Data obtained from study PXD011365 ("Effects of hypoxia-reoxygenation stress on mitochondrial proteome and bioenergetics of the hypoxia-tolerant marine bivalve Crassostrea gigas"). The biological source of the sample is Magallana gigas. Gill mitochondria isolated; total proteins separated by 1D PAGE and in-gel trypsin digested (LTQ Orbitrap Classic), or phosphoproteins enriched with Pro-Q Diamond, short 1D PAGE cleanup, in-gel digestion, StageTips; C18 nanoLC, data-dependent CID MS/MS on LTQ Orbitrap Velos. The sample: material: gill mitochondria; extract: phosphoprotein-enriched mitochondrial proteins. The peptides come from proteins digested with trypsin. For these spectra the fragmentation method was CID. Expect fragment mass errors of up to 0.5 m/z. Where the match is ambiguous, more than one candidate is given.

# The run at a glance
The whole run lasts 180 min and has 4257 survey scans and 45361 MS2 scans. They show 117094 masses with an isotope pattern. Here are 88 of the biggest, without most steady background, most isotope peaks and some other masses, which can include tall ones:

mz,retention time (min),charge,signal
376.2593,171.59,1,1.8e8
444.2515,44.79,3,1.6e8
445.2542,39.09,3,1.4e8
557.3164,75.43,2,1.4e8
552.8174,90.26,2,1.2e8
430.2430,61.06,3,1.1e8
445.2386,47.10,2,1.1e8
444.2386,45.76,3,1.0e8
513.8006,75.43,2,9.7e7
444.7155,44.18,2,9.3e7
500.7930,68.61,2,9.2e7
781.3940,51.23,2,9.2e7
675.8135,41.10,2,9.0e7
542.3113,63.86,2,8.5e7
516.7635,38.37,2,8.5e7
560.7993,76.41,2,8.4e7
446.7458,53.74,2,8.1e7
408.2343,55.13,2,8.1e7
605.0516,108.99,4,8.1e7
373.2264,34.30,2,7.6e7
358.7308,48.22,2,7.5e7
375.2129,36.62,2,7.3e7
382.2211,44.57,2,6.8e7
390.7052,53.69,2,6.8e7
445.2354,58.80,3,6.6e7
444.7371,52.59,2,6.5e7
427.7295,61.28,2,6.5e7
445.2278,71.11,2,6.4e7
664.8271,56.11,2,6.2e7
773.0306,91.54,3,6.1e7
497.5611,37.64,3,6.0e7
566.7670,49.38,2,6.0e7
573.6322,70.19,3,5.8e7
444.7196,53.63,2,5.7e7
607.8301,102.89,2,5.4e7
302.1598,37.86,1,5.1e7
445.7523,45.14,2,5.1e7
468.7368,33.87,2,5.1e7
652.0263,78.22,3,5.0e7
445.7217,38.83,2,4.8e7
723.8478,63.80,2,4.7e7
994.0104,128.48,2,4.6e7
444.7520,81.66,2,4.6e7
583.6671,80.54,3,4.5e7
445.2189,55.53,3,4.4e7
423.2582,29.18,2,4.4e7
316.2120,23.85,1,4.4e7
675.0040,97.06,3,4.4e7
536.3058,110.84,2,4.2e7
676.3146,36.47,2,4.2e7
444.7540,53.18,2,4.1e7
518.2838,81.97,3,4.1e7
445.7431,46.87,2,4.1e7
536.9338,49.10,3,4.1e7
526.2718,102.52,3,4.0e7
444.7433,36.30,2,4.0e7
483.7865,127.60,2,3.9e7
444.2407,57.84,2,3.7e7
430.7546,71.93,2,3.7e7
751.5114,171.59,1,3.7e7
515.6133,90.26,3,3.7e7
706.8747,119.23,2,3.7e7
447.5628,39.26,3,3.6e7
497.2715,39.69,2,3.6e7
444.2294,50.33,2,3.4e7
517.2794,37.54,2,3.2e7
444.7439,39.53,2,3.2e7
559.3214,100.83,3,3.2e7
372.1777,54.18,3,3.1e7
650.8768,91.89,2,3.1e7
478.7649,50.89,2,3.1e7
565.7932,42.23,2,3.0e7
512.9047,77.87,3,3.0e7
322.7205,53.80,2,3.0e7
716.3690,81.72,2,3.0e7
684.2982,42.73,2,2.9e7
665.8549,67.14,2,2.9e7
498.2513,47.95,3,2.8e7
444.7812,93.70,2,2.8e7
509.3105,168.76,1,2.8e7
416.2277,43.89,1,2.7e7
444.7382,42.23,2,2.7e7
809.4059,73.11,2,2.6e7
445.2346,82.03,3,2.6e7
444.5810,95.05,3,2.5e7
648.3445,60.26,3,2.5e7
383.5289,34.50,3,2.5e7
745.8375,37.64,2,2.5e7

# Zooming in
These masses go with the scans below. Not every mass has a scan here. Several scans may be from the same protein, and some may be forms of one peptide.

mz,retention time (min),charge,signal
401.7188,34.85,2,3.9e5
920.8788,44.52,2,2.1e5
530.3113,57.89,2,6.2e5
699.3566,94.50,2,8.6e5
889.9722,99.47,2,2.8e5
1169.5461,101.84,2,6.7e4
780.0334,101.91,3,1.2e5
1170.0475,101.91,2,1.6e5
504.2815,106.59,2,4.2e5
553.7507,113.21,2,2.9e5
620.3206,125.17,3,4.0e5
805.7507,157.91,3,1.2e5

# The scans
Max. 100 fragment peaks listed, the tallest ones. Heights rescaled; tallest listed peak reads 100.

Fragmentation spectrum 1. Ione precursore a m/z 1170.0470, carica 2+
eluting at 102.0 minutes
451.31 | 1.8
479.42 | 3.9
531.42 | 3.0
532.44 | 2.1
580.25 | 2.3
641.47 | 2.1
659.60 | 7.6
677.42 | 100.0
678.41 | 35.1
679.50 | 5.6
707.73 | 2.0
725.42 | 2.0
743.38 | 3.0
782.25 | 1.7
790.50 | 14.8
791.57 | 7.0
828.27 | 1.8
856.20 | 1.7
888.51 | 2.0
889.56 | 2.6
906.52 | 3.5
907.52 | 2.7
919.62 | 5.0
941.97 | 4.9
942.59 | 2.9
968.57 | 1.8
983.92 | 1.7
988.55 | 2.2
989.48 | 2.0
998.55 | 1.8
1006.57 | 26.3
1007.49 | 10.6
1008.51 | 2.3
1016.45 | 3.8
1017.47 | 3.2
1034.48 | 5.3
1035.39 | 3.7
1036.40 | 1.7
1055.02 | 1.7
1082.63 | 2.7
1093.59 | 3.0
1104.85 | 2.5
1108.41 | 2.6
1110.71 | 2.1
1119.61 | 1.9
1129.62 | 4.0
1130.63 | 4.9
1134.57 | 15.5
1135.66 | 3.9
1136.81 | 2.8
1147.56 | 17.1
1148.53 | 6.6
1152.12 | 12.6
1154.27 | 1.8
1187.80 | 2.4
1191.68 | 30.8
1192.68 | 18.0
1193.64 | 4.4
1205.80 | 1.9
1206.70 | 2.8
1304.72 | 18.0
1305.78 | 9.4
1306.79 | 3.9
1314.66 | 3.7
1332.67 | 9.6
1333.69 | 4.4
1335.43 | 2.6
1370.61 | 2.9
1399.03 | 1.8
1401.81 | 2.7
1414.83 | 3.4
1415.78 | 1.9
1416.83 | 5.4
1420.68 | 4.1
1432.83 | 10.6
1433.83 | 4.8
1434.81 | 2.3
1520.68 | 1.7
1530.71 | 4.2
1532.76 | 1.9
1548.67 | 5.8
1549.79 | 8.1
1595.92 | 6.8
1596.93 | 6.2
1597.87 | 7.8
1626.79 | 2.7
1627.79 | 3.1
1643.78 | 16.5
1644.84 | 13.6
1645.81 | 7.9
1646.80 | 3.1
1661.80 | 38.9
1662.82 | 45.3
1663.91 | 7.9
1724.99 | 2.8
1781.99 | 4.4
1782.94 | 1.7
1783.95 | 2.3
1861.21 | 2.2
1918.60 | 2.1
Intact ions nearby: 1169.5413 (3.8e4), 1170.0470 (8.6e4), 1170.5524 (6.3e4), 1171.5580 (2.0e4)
Possible peptides:
1. YYETGEYQLGQSEIPTGFQK selected as M+1	0.99
From: Novel STAND NTPase 3 domain-containing protein (A0A8W8N5I3, Magallana gigas)
Matched peaks: [(479.42, "y4"), (580.25, "y5"), (677.42, "y6"), (678.41, "y6+i"), (725.42, "b6-18"), (743.38, "b6"), (790.50, "y7"), (791.57, "y7+i"), (906.52, "b7"), (919.62, "y8"), (941.97, "y17^2"), (988.55, "y9-18"), (1006.57, "y9"), (1007.49, "y9+i"), (1016.45, "b8-18"), (1034.48, "b8"), (1035.39, "b8+i"), (1129.62, "b9-18"), (1130.63, "b9-17"), (1134.57, "y10"), (1135.66, "y10+i"), (1147.56, "b9"), (1148.53, "b9+i"), (1191.68, "y11"), (1192.68, "y11+i"), (1304.72, "y12"), (1305.78, "y12+i"), (1314.66, "b11-18"), (1332.67, "b11"), (1333.69, "b11+i"), (1414.83, "y13-18"), (1432.83, "y13"), (1433.83, "y13+i"), (1530.71, "b13-18"), (1548.67, "b13"), (1595.92, "y14"), (1596.93, "y14+i"), (1643.78, "b14-18"), (1644.84, "b14-18+i"), (1661.80, "b14"), (1662.82, "b14+i"), (1724.99, "y15"), (1781.99, "y16"), (1782.94, "y16+i")]

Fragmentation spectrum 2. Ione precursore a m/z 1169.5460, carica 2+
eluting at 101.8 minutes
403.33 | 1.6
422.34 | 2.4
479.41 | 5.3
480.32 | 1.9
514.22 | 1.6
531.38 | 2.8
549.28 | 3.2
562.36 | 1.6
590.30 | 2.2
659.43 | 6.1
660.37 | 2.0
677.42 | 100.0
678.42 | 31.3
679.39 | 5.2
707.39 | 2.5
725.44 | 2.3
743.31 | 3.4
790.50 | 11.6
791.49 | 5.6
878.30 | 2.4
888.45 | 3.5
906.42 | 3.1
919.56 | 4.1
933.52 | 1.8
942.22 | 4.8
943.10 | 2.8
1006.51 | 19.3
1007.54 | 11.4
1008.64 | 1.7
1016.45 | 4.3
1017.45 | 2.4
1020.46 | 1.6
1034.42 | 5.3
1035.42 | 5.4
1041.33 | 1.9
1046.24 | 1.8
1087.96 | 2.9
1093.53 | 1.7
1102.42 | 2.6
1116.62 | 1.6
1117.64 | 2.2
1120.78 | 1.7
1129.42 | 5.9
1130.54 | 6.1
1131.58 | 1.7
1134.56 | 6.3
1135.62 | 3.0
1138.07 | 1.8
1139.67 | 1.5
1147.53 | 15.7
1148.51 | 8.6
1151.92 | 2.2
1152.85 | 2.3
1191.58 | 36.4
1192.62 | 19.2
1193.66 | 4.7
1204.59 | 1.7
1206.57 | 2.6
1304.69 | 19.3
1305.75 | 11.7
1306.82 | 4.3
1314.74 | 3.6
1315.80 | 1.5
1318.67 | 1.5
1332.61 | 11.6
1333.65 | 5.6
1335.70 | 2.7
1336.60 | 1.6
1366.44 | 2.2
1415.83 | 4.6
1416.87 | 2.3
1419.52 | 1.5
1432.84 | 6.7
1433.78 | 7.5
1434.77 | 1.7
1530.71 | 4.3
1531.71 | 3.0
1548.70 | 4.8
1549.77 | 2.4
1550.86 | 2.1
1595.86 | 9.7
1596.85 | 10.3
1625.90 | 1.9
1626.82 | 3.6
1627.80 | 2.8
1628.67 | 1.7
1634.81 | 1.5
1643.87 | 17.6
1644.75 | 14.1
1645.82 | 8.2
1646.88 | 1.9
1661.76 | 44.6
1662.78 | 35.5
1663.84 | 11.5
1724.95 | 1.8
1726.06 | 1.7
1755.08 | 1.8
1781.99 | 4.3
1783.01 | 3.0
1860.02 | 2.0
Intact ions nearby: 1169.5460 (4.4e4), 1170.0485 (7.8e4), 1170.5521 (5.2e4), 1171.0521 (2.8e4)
Possible peptides:
1. YYETGEYQLGQSEIPTGFQK	0.99
From: Novel STAND NTPase 3 domain-containing protein (A0A8W8N5I3, Magallana gigas)
Matched peaks: [(422.34, "y3"), (479.41, "y4"), (480.32, "y4+i"), (659.43, "y6-18"), (677.42, "y6"), (678.42, "y6+i"), (725.44, "b6-18"), (743.31, "b6"), (790.50, "y7"), (791.49, "y7+i"), (878.30, "a7"), (888.45, "b7-18"), (906.42, "b7"), (919.56, "y8"), (942.22, "y17^2"), (1006.51, "y9"), (1007.54, "y9+i"), (1016.45, "b8-18"), (1034.42, "b8"), (1116.62, "y10-18"), (1117.64, "y10-17"), (1129.42, "b9-18"), (1130.54, "b9-17"), (1131.58, "b9-17+i"), (1134.56, "y10"), (1135.62, "y10+i"), (1147.53, "b9"), (1148.51, "b9+i"), (1191.58, "y11"), (1192.62, "y11+i"), (1204.59, "b10"), (1304.69, "y12"), (1305.75, "y12+i"), (1314.74, "b11-18"), (1315.80, "b11-18+i"), (1332.61, "b11"), (1333.65, "b11+i"), (1415.83, "y13-17"), (1416.87, "y13-17+i"), (1432.84, "y13"), (1433.78, "y13+i"), (1530.71, "b13-18"), (1548.70, "b13"), (1549.77, "b13+i"), (1595.86, "y14"), (1596.85, "y14+i"), (1643.87, "b14-18"), (1661.76, "b14"), (1662.78, "b14+i"), (1781.99, "y16"), (1783.01, "y16+i")]

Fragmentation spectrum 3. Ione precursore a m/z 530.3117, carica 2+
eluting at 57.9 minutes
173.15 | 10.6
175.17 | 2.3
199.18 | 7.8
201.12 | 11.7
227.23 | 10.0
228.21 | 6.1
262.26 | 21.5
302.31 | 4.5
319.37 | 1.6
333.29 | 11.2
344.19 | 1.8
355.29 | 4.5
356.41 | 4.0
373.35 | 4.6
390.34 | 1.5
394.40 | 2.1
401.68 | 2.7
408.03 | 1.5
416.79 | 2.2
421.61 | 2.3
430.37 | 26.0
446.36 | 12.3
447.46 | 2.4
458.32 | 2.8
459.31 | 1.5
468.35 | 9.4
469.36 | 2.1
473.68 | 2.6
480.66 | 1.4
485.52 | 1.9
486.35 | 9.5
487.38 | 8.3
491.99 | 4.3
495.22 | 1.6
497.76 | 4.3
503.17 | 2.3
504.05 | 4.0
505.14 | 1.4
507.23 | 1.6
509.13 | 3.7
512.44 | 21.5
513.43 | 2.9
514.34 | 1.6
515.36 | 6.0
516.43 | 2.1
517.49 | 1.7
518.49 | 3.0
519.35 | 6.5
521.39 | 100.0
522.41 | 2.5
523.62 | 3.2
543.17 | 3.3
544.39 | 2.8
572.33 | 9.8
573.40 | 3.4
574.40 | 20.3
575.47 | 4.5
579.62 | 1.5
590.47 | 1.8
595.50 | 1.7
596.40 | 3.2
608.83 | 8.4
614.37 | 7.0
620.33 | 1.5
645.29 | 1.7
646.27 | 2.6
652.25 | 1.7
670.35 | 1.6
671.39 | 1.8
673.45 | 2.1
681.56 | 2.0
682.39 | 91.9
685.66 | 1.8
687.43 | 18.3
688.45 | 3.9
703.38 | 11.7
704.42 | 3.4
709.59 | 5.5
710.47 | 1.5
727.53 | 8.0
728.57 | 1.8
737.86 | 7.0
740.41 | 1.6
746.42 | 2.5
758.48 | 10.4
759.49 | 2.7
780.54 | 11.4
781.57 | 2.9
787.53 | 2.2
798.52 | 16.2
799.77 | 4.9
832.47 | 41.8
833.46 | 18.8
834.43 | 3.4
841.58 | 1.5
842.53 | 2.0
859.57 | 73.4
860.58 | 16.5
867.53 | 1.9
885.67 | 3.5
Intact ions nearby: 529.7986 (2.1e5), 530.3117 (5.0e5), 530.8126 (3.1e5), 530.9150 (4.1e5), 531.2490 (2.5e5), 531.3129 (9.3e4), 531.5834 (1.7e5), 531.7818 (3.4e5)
Possible peptides:
1. TVTALQLASR	0.99
From: Novel STAND NTPase 3 domain-containing protein (A0A8W8N5I3, Magallana gigas)
Matched peaks: [(173.15, "a2"), (175.17, "y1"), (201.12, "b2"), (262.26, "y2"), (302.31, "b3"), (333.29, "y3"), (355.29, "b4-18"), (373.35, "b4"), (430.37, "y8^2"), (446.36, "y4"), (447.46, "y4+i"), (458.32, "a5"), (468.35, "b5-18"), (469.36, "b5-18+i"), (486.35, "b5"), (521.39, "precursor-18^2"), (574.40, "y5"), (575.47, "y5+i"), (596.40, "b6-18"), (614.37, "b6"), (687.43, "y6"), (688.45, "y6+i"), (727.53, "b7"), (728.57, "b7+i"), (758.48, "y7"), (759.49, "y7+i"), (780.54, "b8-18"), (798.52, "b8"), (859.57, "y8"), (860.58, "y8+i"), (885.67, "b9")]

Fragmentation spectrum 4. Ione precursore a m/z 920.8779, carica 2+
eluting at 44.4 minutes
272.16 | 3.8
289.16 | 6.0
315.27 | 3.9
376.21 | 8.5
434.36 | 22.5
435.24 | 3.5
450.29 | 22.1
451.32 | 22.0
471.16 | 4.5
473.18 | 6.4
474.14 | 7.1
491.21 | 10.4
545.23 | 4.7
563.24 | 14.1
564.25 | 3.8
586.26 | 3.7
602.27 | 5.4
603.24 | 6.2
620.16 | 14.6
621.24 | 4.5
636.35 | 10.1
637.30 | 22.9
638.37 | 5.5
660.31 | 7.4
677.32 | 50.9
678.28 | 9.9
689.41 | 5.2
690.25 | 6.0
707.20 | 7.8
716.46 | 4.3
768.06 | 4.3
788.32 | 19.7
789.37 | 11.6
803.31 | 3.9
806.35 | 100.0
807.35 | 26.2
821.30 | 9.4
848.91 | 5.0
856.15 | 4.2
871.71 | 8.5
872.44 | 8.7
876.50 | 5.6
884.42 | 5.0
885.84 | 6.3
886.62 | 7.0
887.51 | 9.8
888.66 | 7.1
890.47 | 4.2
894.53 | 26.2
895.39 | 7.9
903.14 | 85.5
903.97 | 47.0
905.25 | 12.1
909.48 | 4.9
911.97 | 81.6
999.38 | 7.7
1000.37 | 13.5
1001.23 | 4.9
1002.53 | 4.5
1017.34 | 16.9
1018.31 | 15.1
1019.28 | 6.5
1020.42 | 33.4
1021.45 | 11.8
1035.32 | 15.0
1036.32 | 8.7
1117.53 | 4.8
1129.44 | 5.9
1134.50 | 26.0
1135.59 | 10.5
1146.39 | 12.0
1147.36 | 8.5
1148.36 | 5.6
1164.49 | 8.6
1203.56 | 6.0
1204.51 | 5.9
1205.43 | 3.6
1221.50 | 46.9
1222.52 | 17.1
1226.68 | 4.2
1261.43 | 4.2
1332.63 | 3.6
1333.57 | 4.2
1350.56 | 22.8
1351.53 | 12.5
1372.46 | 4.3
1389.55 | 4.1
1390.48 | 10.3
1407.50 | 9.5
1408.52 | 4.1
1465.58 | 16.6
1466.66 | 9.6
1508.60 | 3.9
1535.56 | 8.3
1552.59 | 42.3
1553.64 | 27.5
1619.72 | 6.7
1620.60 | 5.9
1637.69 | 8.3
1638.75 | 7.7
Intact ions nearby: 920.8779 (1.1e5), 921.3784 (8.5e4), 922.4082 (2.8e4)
Possible peptides:
1. C[Carbamidomethyl]QSDESNTIENETEGK	0.99
From: Novel STAND NTPase 3 domain-containing protein (A0A8W8N5I3, Magallana gigas)
Matched peaks: [(272.16, "b2-17"), (289.16, "b2"), (376.21, "b3"), (434.36, "y4"), (435.24, "y4+i"), (473.18, "b4-18"), (474.14, "b4-17"), (491.21, "b4"), (545.23, "y5-18"), (563.24, "y5"), (564.25, "y5+i"), (603.24, "b5-17"), (620.16, "b5"), (621.24, "b5+i"), (660.31, "y6-17"), (677.32, "y6"), (678.28, "y6+i"), (690.25, "b6-17"), (707.20, "b6"), (788.32, "y7-18"), (789.37, "y7-18+i"), (803.31, "b7-18"), (806.35, "y7"), (807.35, "y7+i"), (821.30, "b7"), (905.25, "b8-17"), (911.97, "precursor-18^2"), (1002.53, "y9-18"), (1017.34, "b9-18"), (1020.42, "y9"), (1021.45, "y9+i"), (1035.32, "b9"), (1036.32, "b9+i"), (1117.53, "y10-17"), (1134.50, "y10"), (1135.59, "y10+i"), (1146.39, "b10-18"), (1164.49, "b10"), (1203.56, "y11-18"), (1221.50, "y11"), (1222.52, "y11+i"), (1261.43, "b11-17"), (1332.63, "y12-18"), (1333.57, "y12-17"), (1350.56, "y12"), (1351.53, "y12+i"), (1389.55, "b12-18"), (1390.48, "b12-17"), (1407.50, "b12"), (1408.52, "b12+i"), (1465.58, "y13"), (1466.66, "y13+i"), (1508.60, "b13"), (1535.56, "y14-17"), (1552.59, "y14"), (1553.64, "y14+i"), (1619.72, "b14-18"), (1637.69, "b14"), (1638.75, "b14+i")]

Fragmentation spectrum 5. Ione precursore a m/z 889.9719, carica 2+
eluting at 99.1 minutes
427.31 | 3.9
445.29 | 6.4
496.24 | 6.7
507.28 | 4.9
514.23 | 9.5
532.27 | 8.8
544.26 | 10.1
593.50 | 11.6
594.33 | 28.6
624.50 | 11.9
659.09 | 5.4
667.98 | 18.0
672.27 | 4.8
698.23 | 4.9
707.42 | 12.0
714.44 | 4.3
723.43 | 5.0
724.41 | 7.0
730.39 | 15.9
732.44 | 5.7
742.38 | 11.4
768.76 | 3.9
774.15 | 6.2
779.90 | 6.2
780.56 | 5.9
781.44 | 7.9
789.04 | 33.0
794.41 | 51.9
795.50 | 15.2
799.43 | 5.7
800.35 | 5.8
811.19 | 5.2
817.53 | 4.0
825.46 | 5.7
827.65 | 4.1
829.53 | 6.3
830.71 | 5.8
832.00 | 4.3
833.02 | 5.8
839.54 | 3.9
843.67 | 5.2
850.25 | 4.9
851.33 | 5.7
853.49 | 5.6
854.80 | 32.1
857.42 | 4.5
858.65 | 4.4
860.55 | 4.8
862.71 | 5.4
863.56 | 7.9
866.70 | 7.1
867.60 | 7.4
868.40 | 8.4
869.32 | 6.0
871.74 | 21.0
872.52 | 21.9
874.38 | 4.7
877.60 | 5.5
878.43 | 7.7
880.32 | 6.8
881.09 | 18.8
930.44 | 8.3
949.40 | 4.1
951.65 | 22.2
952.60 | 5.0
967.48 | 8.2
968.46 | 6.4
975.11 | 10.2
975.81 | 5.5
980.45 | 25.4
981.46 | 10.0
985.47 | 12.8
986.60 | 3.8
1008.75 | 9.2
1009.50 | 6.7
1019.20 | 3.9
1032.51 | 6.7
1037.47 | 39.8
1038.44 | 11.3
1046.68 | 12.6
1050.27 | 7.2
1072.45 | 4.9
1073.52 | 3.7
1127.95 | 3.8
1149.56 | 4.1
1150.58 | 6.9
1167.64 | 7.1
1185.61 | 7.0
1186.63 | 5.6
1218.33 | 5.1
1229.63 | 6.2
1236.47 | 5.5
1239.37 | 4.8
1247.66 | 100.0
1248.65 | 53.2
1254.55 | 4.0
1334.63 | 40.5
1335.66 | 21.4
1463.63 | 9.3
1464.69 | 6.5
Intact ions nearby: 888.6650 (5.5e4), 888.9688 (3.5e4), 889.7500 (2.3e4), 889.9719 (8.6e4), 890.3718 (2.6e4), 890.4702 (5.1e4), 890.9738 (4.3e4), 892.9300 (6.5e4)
Possible peptides:
1. TTLESPLGSVSLSTSATK	0.99
From: Novel STAND NTPase 3 domain-containing protein (A0A8W8N5I3, Magallana gigas)
Matched peaks: [(445.29, "b4"), (507.28, "y5"), (514.23, "b5-18"), (532.27, "b5"), (594.33, "y6"), (624.50, "y13^2"), (667.98, "y14^2"), (707.42, "y7"), (714.44, "a7"), (724.41, "b7-18"), (742.38, "b7"), (781.44, "b8-18"), (789.04, "y16^2"), (794.41, "y8"), (795.50, "y8+i"), (799.43, "b8"), (868.40, "b9-18"), (869.32, "b9-18+i"), (881.09, "precursor-18^2"), (967.48, "b10-18"), (968.46, "b10-18+i"), (980.45, "y10"), (981.46, "y10+i"), (985.47, "b10"), (986.60, "b10+i"), (1037.47, "y11"), (1038.44, "y11+i"), (1072.45, "b11"), (1073.52, "b11+i"), (1150.58, "y12"), (1167.64, "b12-18"), (1185.61, "b12"), (1186.63, "b12+i"), (1229.63, "y13-18"), (1247.66, "y13"), (1248.65, "y13+i"), (1254.55, "b13-18"), (1334.63, "y14"), (1335.66, "y14+i"), (1463.63, "y15"), (1464.69, "y15+i")]

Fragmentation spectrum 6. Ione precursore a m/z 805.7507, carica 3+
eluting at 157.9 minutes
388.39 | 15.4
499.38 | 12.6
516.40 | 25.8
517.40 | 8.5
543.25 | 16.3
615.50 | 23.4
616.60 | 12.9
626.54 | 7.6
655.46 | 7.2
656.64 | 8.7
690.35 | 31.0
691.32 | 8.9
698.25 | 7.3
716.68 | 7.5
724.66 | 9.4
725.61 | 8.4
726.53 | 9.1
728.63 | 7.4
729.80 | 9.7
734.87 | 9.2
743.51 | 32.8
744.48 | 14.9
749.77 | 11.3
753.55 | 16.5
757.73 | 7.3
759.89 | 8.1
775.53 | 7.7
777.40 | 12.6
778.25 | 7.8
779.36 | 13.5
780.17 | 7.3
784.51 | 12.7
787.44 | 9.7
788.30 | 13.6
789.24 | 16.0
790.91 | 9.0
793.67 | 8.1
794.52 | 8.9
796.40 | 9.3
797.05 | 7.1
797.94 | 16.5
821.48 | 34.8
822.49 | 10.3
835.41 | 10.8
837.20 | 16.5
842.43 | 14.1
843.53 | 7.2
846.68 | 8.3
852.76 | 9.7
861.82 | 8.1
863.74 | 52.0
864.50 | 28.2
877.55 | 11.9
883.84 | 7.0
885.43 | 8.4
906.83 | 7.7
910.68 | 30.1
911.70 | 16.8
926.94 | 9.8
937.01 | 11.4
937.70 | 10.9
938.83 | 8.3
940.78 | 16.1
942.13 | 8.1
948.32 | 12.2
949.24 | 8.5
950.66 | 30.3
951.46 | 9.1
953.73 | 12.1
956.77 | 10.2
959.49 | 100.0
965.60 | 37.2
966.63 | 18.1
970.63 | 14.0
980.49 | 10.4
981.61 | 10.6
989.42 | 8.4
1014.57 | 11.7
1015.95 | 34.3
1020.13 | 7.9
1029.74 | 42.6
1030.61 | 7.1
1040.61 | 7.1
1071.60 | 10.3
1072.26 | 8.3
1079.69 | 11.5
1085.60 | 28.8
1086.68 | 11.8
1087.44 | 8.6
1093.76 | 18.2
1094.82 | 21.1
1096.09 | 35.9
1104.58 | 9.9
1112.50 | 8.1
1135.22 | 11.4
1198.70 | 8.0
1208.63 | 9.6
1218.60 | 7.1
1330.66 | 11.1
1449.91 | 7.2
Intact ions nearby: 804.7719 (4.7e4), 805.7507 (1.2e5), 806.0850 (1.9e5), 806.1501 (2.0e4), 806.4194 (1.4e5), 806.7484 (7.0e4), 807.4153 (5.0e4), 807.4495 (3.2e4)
Possible peptides:
1. DIEQGFMPWLIDQVQVQLQK	0.99
From: Radial spoke head protein 3-like protein (A0A8W8J847, Magallana gigas)
Matched peaks: [(388.39, "y3"), (499.38, "y4-17"), (516.40, "y4"), (517.40, "y4+i"), (543.25, "b5"), (615.50, "y5"), (656.64, "y11^2"), (690.35, "b6"), (691.32, "b6+i"), (726.53, "y6-17"), (743.51, "y6"), (744.48, "y6+i"), (749.77, "y12^2"), (787.44, "b13^2"), (797.94, "y13^2"), (821.48, "b7"), (822.49, "b7+i"), (837.20, "b14^2"), (842.43, "y7"), (843.53, "y7+i"), (863.74, "y14^2"), (937.01, "y15^2"), (950.66, "b16^2"), (965.60, "y16^2"), (970.63, "y8"), (1014.57, "b17^2"), (1029.74, "y17^2"), (1085.60, "y9"), (1086.68, "y9+i"), (1104.58, "b9"), (1135.22, "b19^2"), (1198.70, "y10"), (1330.66, "b11")]

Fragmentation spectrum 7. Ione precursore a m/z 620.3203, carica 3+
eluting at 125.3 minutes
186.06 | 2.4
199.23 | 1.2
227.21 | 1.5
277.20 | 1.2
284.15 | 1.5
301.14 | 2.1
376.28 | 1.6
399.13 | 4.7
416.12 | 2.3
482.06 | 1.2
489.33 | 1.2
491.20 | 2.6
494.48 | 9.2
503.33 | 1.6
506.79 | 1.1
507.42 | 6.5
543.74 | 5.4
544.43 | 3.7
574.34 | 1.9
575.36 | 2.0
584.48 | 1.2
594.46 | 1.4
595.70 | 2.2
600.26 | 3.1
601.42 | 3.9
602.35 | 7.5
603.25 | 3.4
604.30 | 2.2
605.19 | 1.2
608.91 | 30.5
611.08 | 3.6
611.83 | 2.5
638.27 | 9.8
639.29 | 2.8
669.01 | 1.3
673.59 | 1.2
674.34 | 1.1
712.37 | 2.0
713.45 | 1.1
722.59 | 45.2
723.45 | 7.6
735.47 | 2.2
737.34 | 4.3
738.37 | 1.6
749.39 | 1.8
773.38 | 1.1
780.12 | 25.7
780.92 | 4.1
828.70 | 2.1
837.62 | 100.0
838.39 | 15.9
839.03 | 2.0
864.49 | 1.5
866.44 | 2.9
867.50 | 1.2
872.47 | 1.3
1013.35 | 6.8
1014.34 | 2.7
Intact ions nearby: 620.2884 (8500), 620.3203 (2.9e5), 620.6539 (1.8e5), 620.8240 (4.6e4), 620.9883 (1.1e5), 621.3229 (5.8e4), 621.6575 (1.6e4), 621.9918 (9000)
Possible peptides:
1. GQDDPLFVFQHSSLLR	0.99
From: Novel STAND NTPase 3 domain-containing protein (A0A8W8N5I3, Magallana gigas)
Matched peaks: [(186.06, "b2"), (301.14, "b3"), (399.13, "b4-17"), (416.12, "b4"), (494.48, "y8^2"), (543.74, "y9^2"), (722.59, "y12^2"), (780.12, "y13^2"), (837.62, "y14^2")]

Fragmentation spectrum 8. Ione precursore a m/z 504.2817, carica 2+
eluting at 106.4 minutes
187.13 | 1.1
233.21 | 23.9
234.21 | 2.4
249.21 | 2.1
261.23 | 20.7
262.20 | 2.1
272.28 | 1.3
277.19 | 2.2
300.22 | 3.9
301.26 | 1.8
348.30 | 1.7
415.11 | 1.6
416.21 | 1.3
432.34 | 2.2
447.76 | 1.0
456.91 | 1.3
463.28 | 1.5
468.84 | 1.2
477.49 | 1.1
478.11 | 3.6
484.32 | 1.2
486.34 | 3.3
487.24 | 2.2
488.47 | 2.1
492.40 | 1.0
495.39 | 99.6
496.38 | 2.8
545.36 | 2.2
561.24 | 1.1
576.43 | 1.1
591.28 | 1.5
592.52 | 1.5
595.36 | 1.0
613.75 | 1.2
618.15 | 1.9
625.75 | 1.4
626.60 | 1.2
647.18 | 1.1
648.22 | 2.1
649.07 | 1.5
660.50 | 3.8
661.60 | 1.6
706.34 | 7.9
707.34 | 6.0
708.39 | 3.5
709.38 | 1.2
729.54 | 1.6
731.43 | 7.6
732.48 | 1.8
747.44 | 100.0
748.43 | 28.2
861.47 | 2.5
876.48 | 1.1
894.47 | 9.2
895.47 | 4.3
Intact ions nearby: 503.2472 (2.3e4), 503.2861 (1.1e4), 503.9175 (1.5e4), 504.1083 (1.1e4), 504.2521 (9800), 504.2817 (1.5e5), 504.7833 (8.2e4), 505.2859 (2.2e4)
Possible peptides:
1. IFSDLWVK	0.99
From: Novel STAND NTPase 3 domain-containing protein (A0A8W8N5I3, Magallana gigas)
Matched peaks: [(233.21, "a2"), (261.23, "b2"), (432.34, "y3"), (495.39, "precursor-18^2"), (545.36, "y4"), (660.50, "y5"), (661.60, "y5+i"), (747.44, "y6"), (748.43, "y6+i"), (861.47, "b7"), (894.47, "y7"), (895.47, "y7+i")]

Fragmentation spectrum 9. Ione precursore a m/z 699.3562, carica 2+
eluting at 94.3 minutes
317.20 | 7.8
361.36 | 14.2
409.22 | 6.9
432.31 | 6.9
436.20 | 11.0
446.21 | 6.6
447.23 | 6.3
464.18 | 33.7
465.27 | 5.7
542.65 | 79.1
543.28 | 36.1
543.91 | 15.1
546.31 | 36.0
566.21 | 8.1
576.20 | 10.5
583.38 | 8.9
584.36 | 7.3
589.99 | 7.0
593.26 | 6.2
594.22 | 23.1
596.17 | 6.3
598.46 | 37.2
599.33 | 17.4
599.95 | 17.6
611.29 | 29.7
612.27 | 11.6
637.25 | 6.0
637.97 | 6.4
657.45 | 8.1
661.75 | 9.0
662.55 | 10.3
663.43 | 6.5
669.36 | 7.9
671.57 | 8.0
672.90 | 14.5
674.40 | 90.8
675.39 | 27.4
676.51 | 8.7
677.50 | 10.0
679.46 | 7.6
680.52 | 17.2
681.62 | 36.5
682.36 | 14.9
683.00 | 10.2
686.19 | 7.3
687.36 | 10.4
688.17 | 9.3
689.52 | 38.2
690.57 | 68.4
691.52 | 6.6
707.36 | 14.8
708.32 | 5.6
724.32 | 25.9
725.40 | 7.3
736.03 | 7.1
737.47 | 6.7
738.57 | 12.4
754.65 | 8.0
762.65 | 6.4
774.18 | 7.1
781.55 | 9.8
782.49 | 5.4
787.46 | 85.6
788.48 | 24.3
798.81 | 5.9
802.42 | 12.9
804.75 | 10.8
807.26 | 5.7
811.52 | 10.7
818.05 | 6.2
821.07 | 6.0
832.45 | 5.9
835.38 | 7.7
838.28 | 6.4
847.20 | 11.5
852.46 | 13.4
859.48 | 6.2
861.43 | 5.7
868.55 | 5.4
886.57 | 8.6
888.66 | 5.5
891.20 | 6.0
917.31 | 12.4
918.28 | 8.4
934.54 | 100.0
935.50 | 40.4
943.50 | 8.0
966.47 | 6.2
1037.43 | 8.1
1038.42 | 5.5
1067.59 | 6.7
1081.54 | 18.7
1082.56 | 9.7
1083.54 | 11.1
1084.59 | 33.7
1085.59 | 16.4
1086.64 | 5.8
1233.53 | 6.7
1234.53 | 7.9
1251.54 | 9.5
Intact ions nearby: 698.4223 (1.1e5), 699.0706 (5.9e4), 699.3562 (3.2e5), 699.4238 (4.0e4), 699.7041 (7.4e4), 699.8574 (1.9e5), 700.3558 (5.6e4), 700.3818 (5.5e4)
Possible peptides:
1. SDNFFIQNATLK	0.99
From: Novel STAND NTPase 3 domain-containing protein (A0A8W8N5I3, Magallana gigas)
Matched peaks: [(317.20, "b3"), (361.36, "y3"), (432.31, "y4"), (436.20, "a4"), (446.21, "b4-18"), (464.18, "b4"), (465.27, "b4+i"), (546.31, "y5"), (593.26, "b5-18"), (594.22, "b5-17"), (598.46, "y10^2"), (611.29, "b5"), (612.27, "b5+i"), (674.40, "y6"), (675.39, "y6+i"), (690.57, "precursor-18^2"), (707.36, "b6-17"), (708.32, "b6-17+i"), (724.32, "b6"), (725.40, "b6+i"), (787.46, "y7"), (788.48, "y7+i"), (835.38, "b7-17"), (852.46, "b7"), (934.54, "y8"), (935.50, "y8+i"), (966.47, "b8"), (1037.43, "b9"), (1038.42, "b9+i"), (1081.54, "y9"), (1082.56, "y9+i"), (1233.53, "b11-18"), (1234.53, "b11-17"), (1251.54, "b11")]

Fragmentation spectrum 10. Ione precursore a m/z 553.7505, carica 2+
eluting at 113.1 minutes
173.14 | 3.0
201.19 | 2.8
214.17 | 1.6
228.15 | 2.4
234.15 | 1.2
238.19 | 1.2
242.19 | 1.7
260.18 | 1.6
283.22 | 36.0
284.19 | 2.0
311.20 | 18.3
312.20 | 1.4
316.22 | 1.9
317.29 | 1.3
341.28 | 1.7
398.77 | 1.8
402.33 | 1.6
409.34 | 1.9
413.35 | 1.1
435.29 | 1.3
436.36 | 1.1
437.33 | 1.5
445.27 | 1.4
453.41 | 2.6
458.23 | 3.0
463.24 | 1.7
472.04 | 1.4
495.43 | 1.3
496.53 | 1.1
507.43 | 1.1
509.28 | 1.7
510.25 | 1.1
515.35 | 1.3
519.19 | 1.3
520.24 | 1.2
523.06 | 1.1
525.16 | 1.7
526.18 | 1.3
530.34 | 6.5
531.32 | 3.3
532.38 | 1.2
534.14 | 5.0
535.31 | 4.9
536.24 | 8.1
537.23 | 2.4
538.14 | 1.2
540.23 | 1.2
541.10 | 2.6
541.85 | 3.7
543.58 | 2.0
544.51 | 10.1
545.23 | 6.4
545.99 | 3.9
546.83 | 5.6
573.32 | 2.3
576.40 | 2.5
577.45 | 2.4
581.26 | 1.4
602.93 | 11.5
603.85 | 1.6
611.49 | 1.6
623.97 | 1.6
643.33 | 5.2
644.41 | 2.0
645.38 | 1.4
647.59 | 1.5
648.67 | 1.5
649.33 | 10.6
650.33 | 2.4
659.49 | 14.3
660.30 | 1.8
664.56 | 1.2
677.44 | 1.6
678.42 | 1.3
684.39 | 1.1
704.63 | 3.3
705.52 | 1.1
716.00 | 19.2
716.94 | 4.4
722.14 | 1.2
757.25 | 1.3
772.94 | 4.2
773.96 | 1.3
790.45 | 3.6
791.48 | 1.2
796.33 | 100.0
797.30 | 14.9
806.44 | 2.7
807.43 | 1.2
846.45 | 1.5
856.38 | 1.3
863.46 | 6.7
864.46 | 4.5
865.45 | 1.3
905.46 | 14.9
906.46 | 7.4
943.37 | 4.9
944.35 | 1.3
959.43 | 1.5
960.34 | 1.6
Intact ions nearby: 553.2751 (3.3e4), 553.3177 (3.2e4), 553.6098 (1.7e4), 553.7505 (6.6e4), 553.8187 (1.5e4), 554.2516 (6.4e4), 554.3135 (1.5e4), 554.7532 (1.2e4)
Possible peptides:
1. YFFDNWSK	0.99
From: Novel STAND NTPase 3 domain-containing protein (A0A8W8N5I3, Magallana gigas)
Matched peaks: [(283.22, "a2"), (311.20, "b2"), (458.23, "b3"), (534.14, "y4"), (544.51, "precursor-18^2"), (573.32, "b4"), (649.33, "y5"), (650.33, "y5+i"), (796.33, "y6"), (797.30, "y6+i")]

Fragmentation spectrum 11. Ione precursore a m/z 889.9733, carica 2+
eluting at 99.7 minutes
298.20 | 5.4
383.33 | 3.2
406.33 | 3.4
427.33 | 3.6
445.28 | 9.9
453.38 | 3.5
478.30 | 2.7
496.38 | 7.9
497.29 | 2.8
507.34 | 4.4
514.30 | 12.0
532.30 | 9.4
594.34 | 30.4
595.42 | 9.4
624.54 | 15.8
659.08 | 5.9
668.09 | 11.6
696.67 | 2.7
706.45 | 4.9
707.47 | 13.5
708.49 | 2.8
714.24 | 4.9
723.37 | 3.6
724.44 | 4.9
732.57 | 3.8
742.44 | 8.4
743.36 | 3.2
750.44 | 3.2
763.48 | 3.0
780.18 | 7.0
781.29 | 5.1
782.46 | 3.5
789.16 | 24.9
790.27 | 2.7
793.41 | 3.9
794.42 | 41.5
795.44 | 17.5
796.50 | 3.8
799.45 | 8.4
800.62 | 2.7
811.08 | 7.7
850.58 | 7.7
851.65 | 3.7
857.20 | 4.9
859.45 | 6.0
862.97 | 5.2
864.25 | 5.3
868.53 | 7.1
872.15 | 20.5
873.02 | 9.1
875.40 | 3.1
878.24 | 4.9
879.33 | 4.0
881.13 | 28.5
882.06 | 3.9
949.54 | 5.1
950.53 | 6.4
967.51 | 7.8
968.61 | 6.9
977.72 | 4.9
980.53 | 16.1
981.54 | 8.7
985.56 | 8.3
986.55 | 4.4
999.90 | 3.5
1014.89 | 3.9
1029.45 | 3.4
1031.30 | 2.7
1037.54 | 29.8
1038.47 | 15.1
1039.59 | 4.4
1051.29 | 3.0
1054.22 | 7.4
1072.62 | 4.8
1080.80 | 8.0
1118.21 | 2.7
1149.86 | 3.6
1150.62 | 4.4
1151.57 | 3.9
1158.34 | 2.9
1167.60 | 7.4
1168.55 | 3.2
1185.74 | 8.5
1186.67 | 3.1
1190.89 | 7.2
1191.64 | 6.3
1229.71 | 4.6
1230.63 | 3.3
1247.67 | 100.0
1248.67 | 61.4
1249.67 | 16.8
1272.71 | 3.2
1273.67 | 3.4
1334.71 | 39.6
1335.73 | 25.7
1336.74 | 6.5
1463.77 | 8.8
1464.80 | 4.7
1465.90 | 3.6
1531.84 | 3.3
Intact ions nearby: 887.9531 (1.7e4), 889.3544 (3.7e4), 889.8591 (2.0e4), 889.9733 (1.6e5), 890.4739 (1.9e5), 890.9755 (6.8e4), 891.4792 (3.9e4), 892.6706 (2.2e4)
Same precursor as scan 5. Recurring here: scan 5's y11, y12, y13, y13^2, y14, y14^2, y15 and y16^2.
Possible peptides:
1. TTLESPLGSVSLSTSATK	0.99
From: Novel STAND NTPase 3 domain-containing protein (A0A8W8N5I3, Magallana gigas)
Matched peaks: [(298.20, "b3-18"), (406.33, "y4"), (427.33, "b4-18"), (445.28, "b4"), (507.34, "y5"), (514.30, "b5-18"), (532.30, "b5"), (594.34, "y6"), (595.42, "y6+i"), (624.54, "y13^2"), (668.09, "y14^2"), (707.47, "y7"), (708.49, "y7+i"), (724.44, "b7-18"), (742.44, "b7"), (743.36, "b7+i"), (789.16, "y16^2"), (794.42, "y8"), (795.44, "y8+i"), (799.45, "b8"), (800.62, "b8+i"), (868.53, "b9-18"), (881.13, "precursor-18^2"), (967.51, "b10-18"), (980.53, "y10"), (981.54, "y10+i"), (985.56, "b10"), (986.55, "b10+i"), (1037.54, "y11"), (1038.47, "y11+i"), (1072.62, "b11"), (1150.62, "y12"), (1151.57, "y12+i"), (1167.60, "b12-18"), (1168.55, "b12-18+i"), (1185.74, "b12"), (1186.67, "b12+i"), (1229.71, "y13-18"), (1247.67, "y13"), (1248.67, "y13+i"), (1272.71, "b13"), (1334.71, "y14"), (1335.73, "y14+i"), (1463.77, "y15"), (1464.80, "y15+i"), (1531.84, "b16")]

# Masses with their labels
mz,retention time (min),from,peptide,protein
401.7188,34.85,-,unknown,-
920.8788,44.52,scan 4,C[Carbamidomethyl]QSDESNTIENETEGK,Novel STAND NTPase 3 domain-containing protein (A0A8W8N5I3)
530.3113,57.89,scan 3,TVTALQLASR,Novel STAND NTPase 3 domain-containing protein (A0A8W8N5I3)
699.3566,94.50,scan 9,SDNFFIQNATLK,Novel STAND NTPase 3 domain-containing protein (A0A8W8N5I3)
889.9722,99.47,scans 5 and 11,TTLESPLGSVSLSTSATK,Novel STAND NTPase 3 domain-containing protein (A0A8W8N5I3)
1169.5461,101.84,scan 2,YYETGEYQLGQSEIPTGFQK,Novel STAND NTPase 3 domain-containing protein (A0A8W8N5I3)
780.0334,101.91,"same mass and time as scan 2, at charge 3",YYETGEYQLGQSEIPTGFQK,Novel STAND NTPase 3 domain-containing protein (A0A8W8N5I3)
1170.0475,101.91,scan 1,YYETGEYQLGQSEIPTGFQK selected as M+1,Novel STAND NTPase 3 domain-containing protein (A0A8W8N5I3)
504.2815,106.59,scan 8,IFSDLWVK,Novel STAND NTPase 3 domain-containing protein (A0A8W8N5I3)
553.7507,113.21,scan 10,YFFDNWSK,Novel STAND NTPase 3 domain-containing protein (A0A8W8N5I3)
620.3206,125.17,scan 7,GQDDPLFVFQHSSLLR,Novel STAND NTPase 3 domain-containing protein (A0A8W8N5I3)
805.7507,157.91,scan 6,DIEQGFMPWLIDQVQVQLQK,Radial spoke head protein 3-like protein (A0A8W8J847)

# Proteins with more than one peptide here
- Scans 1, 2, 3, 4, 5, 7, 8, 9, 10 and 11: 8 peptides of Novel STAND NTPase 3 domain-containing protein (A0A8W8N5I3, Magallana gigas). These scans cover residues 153-172, 212-221, 314-321, 367-382, 417-432, 443-454, 477-494 and 523-530 of its 558 residues.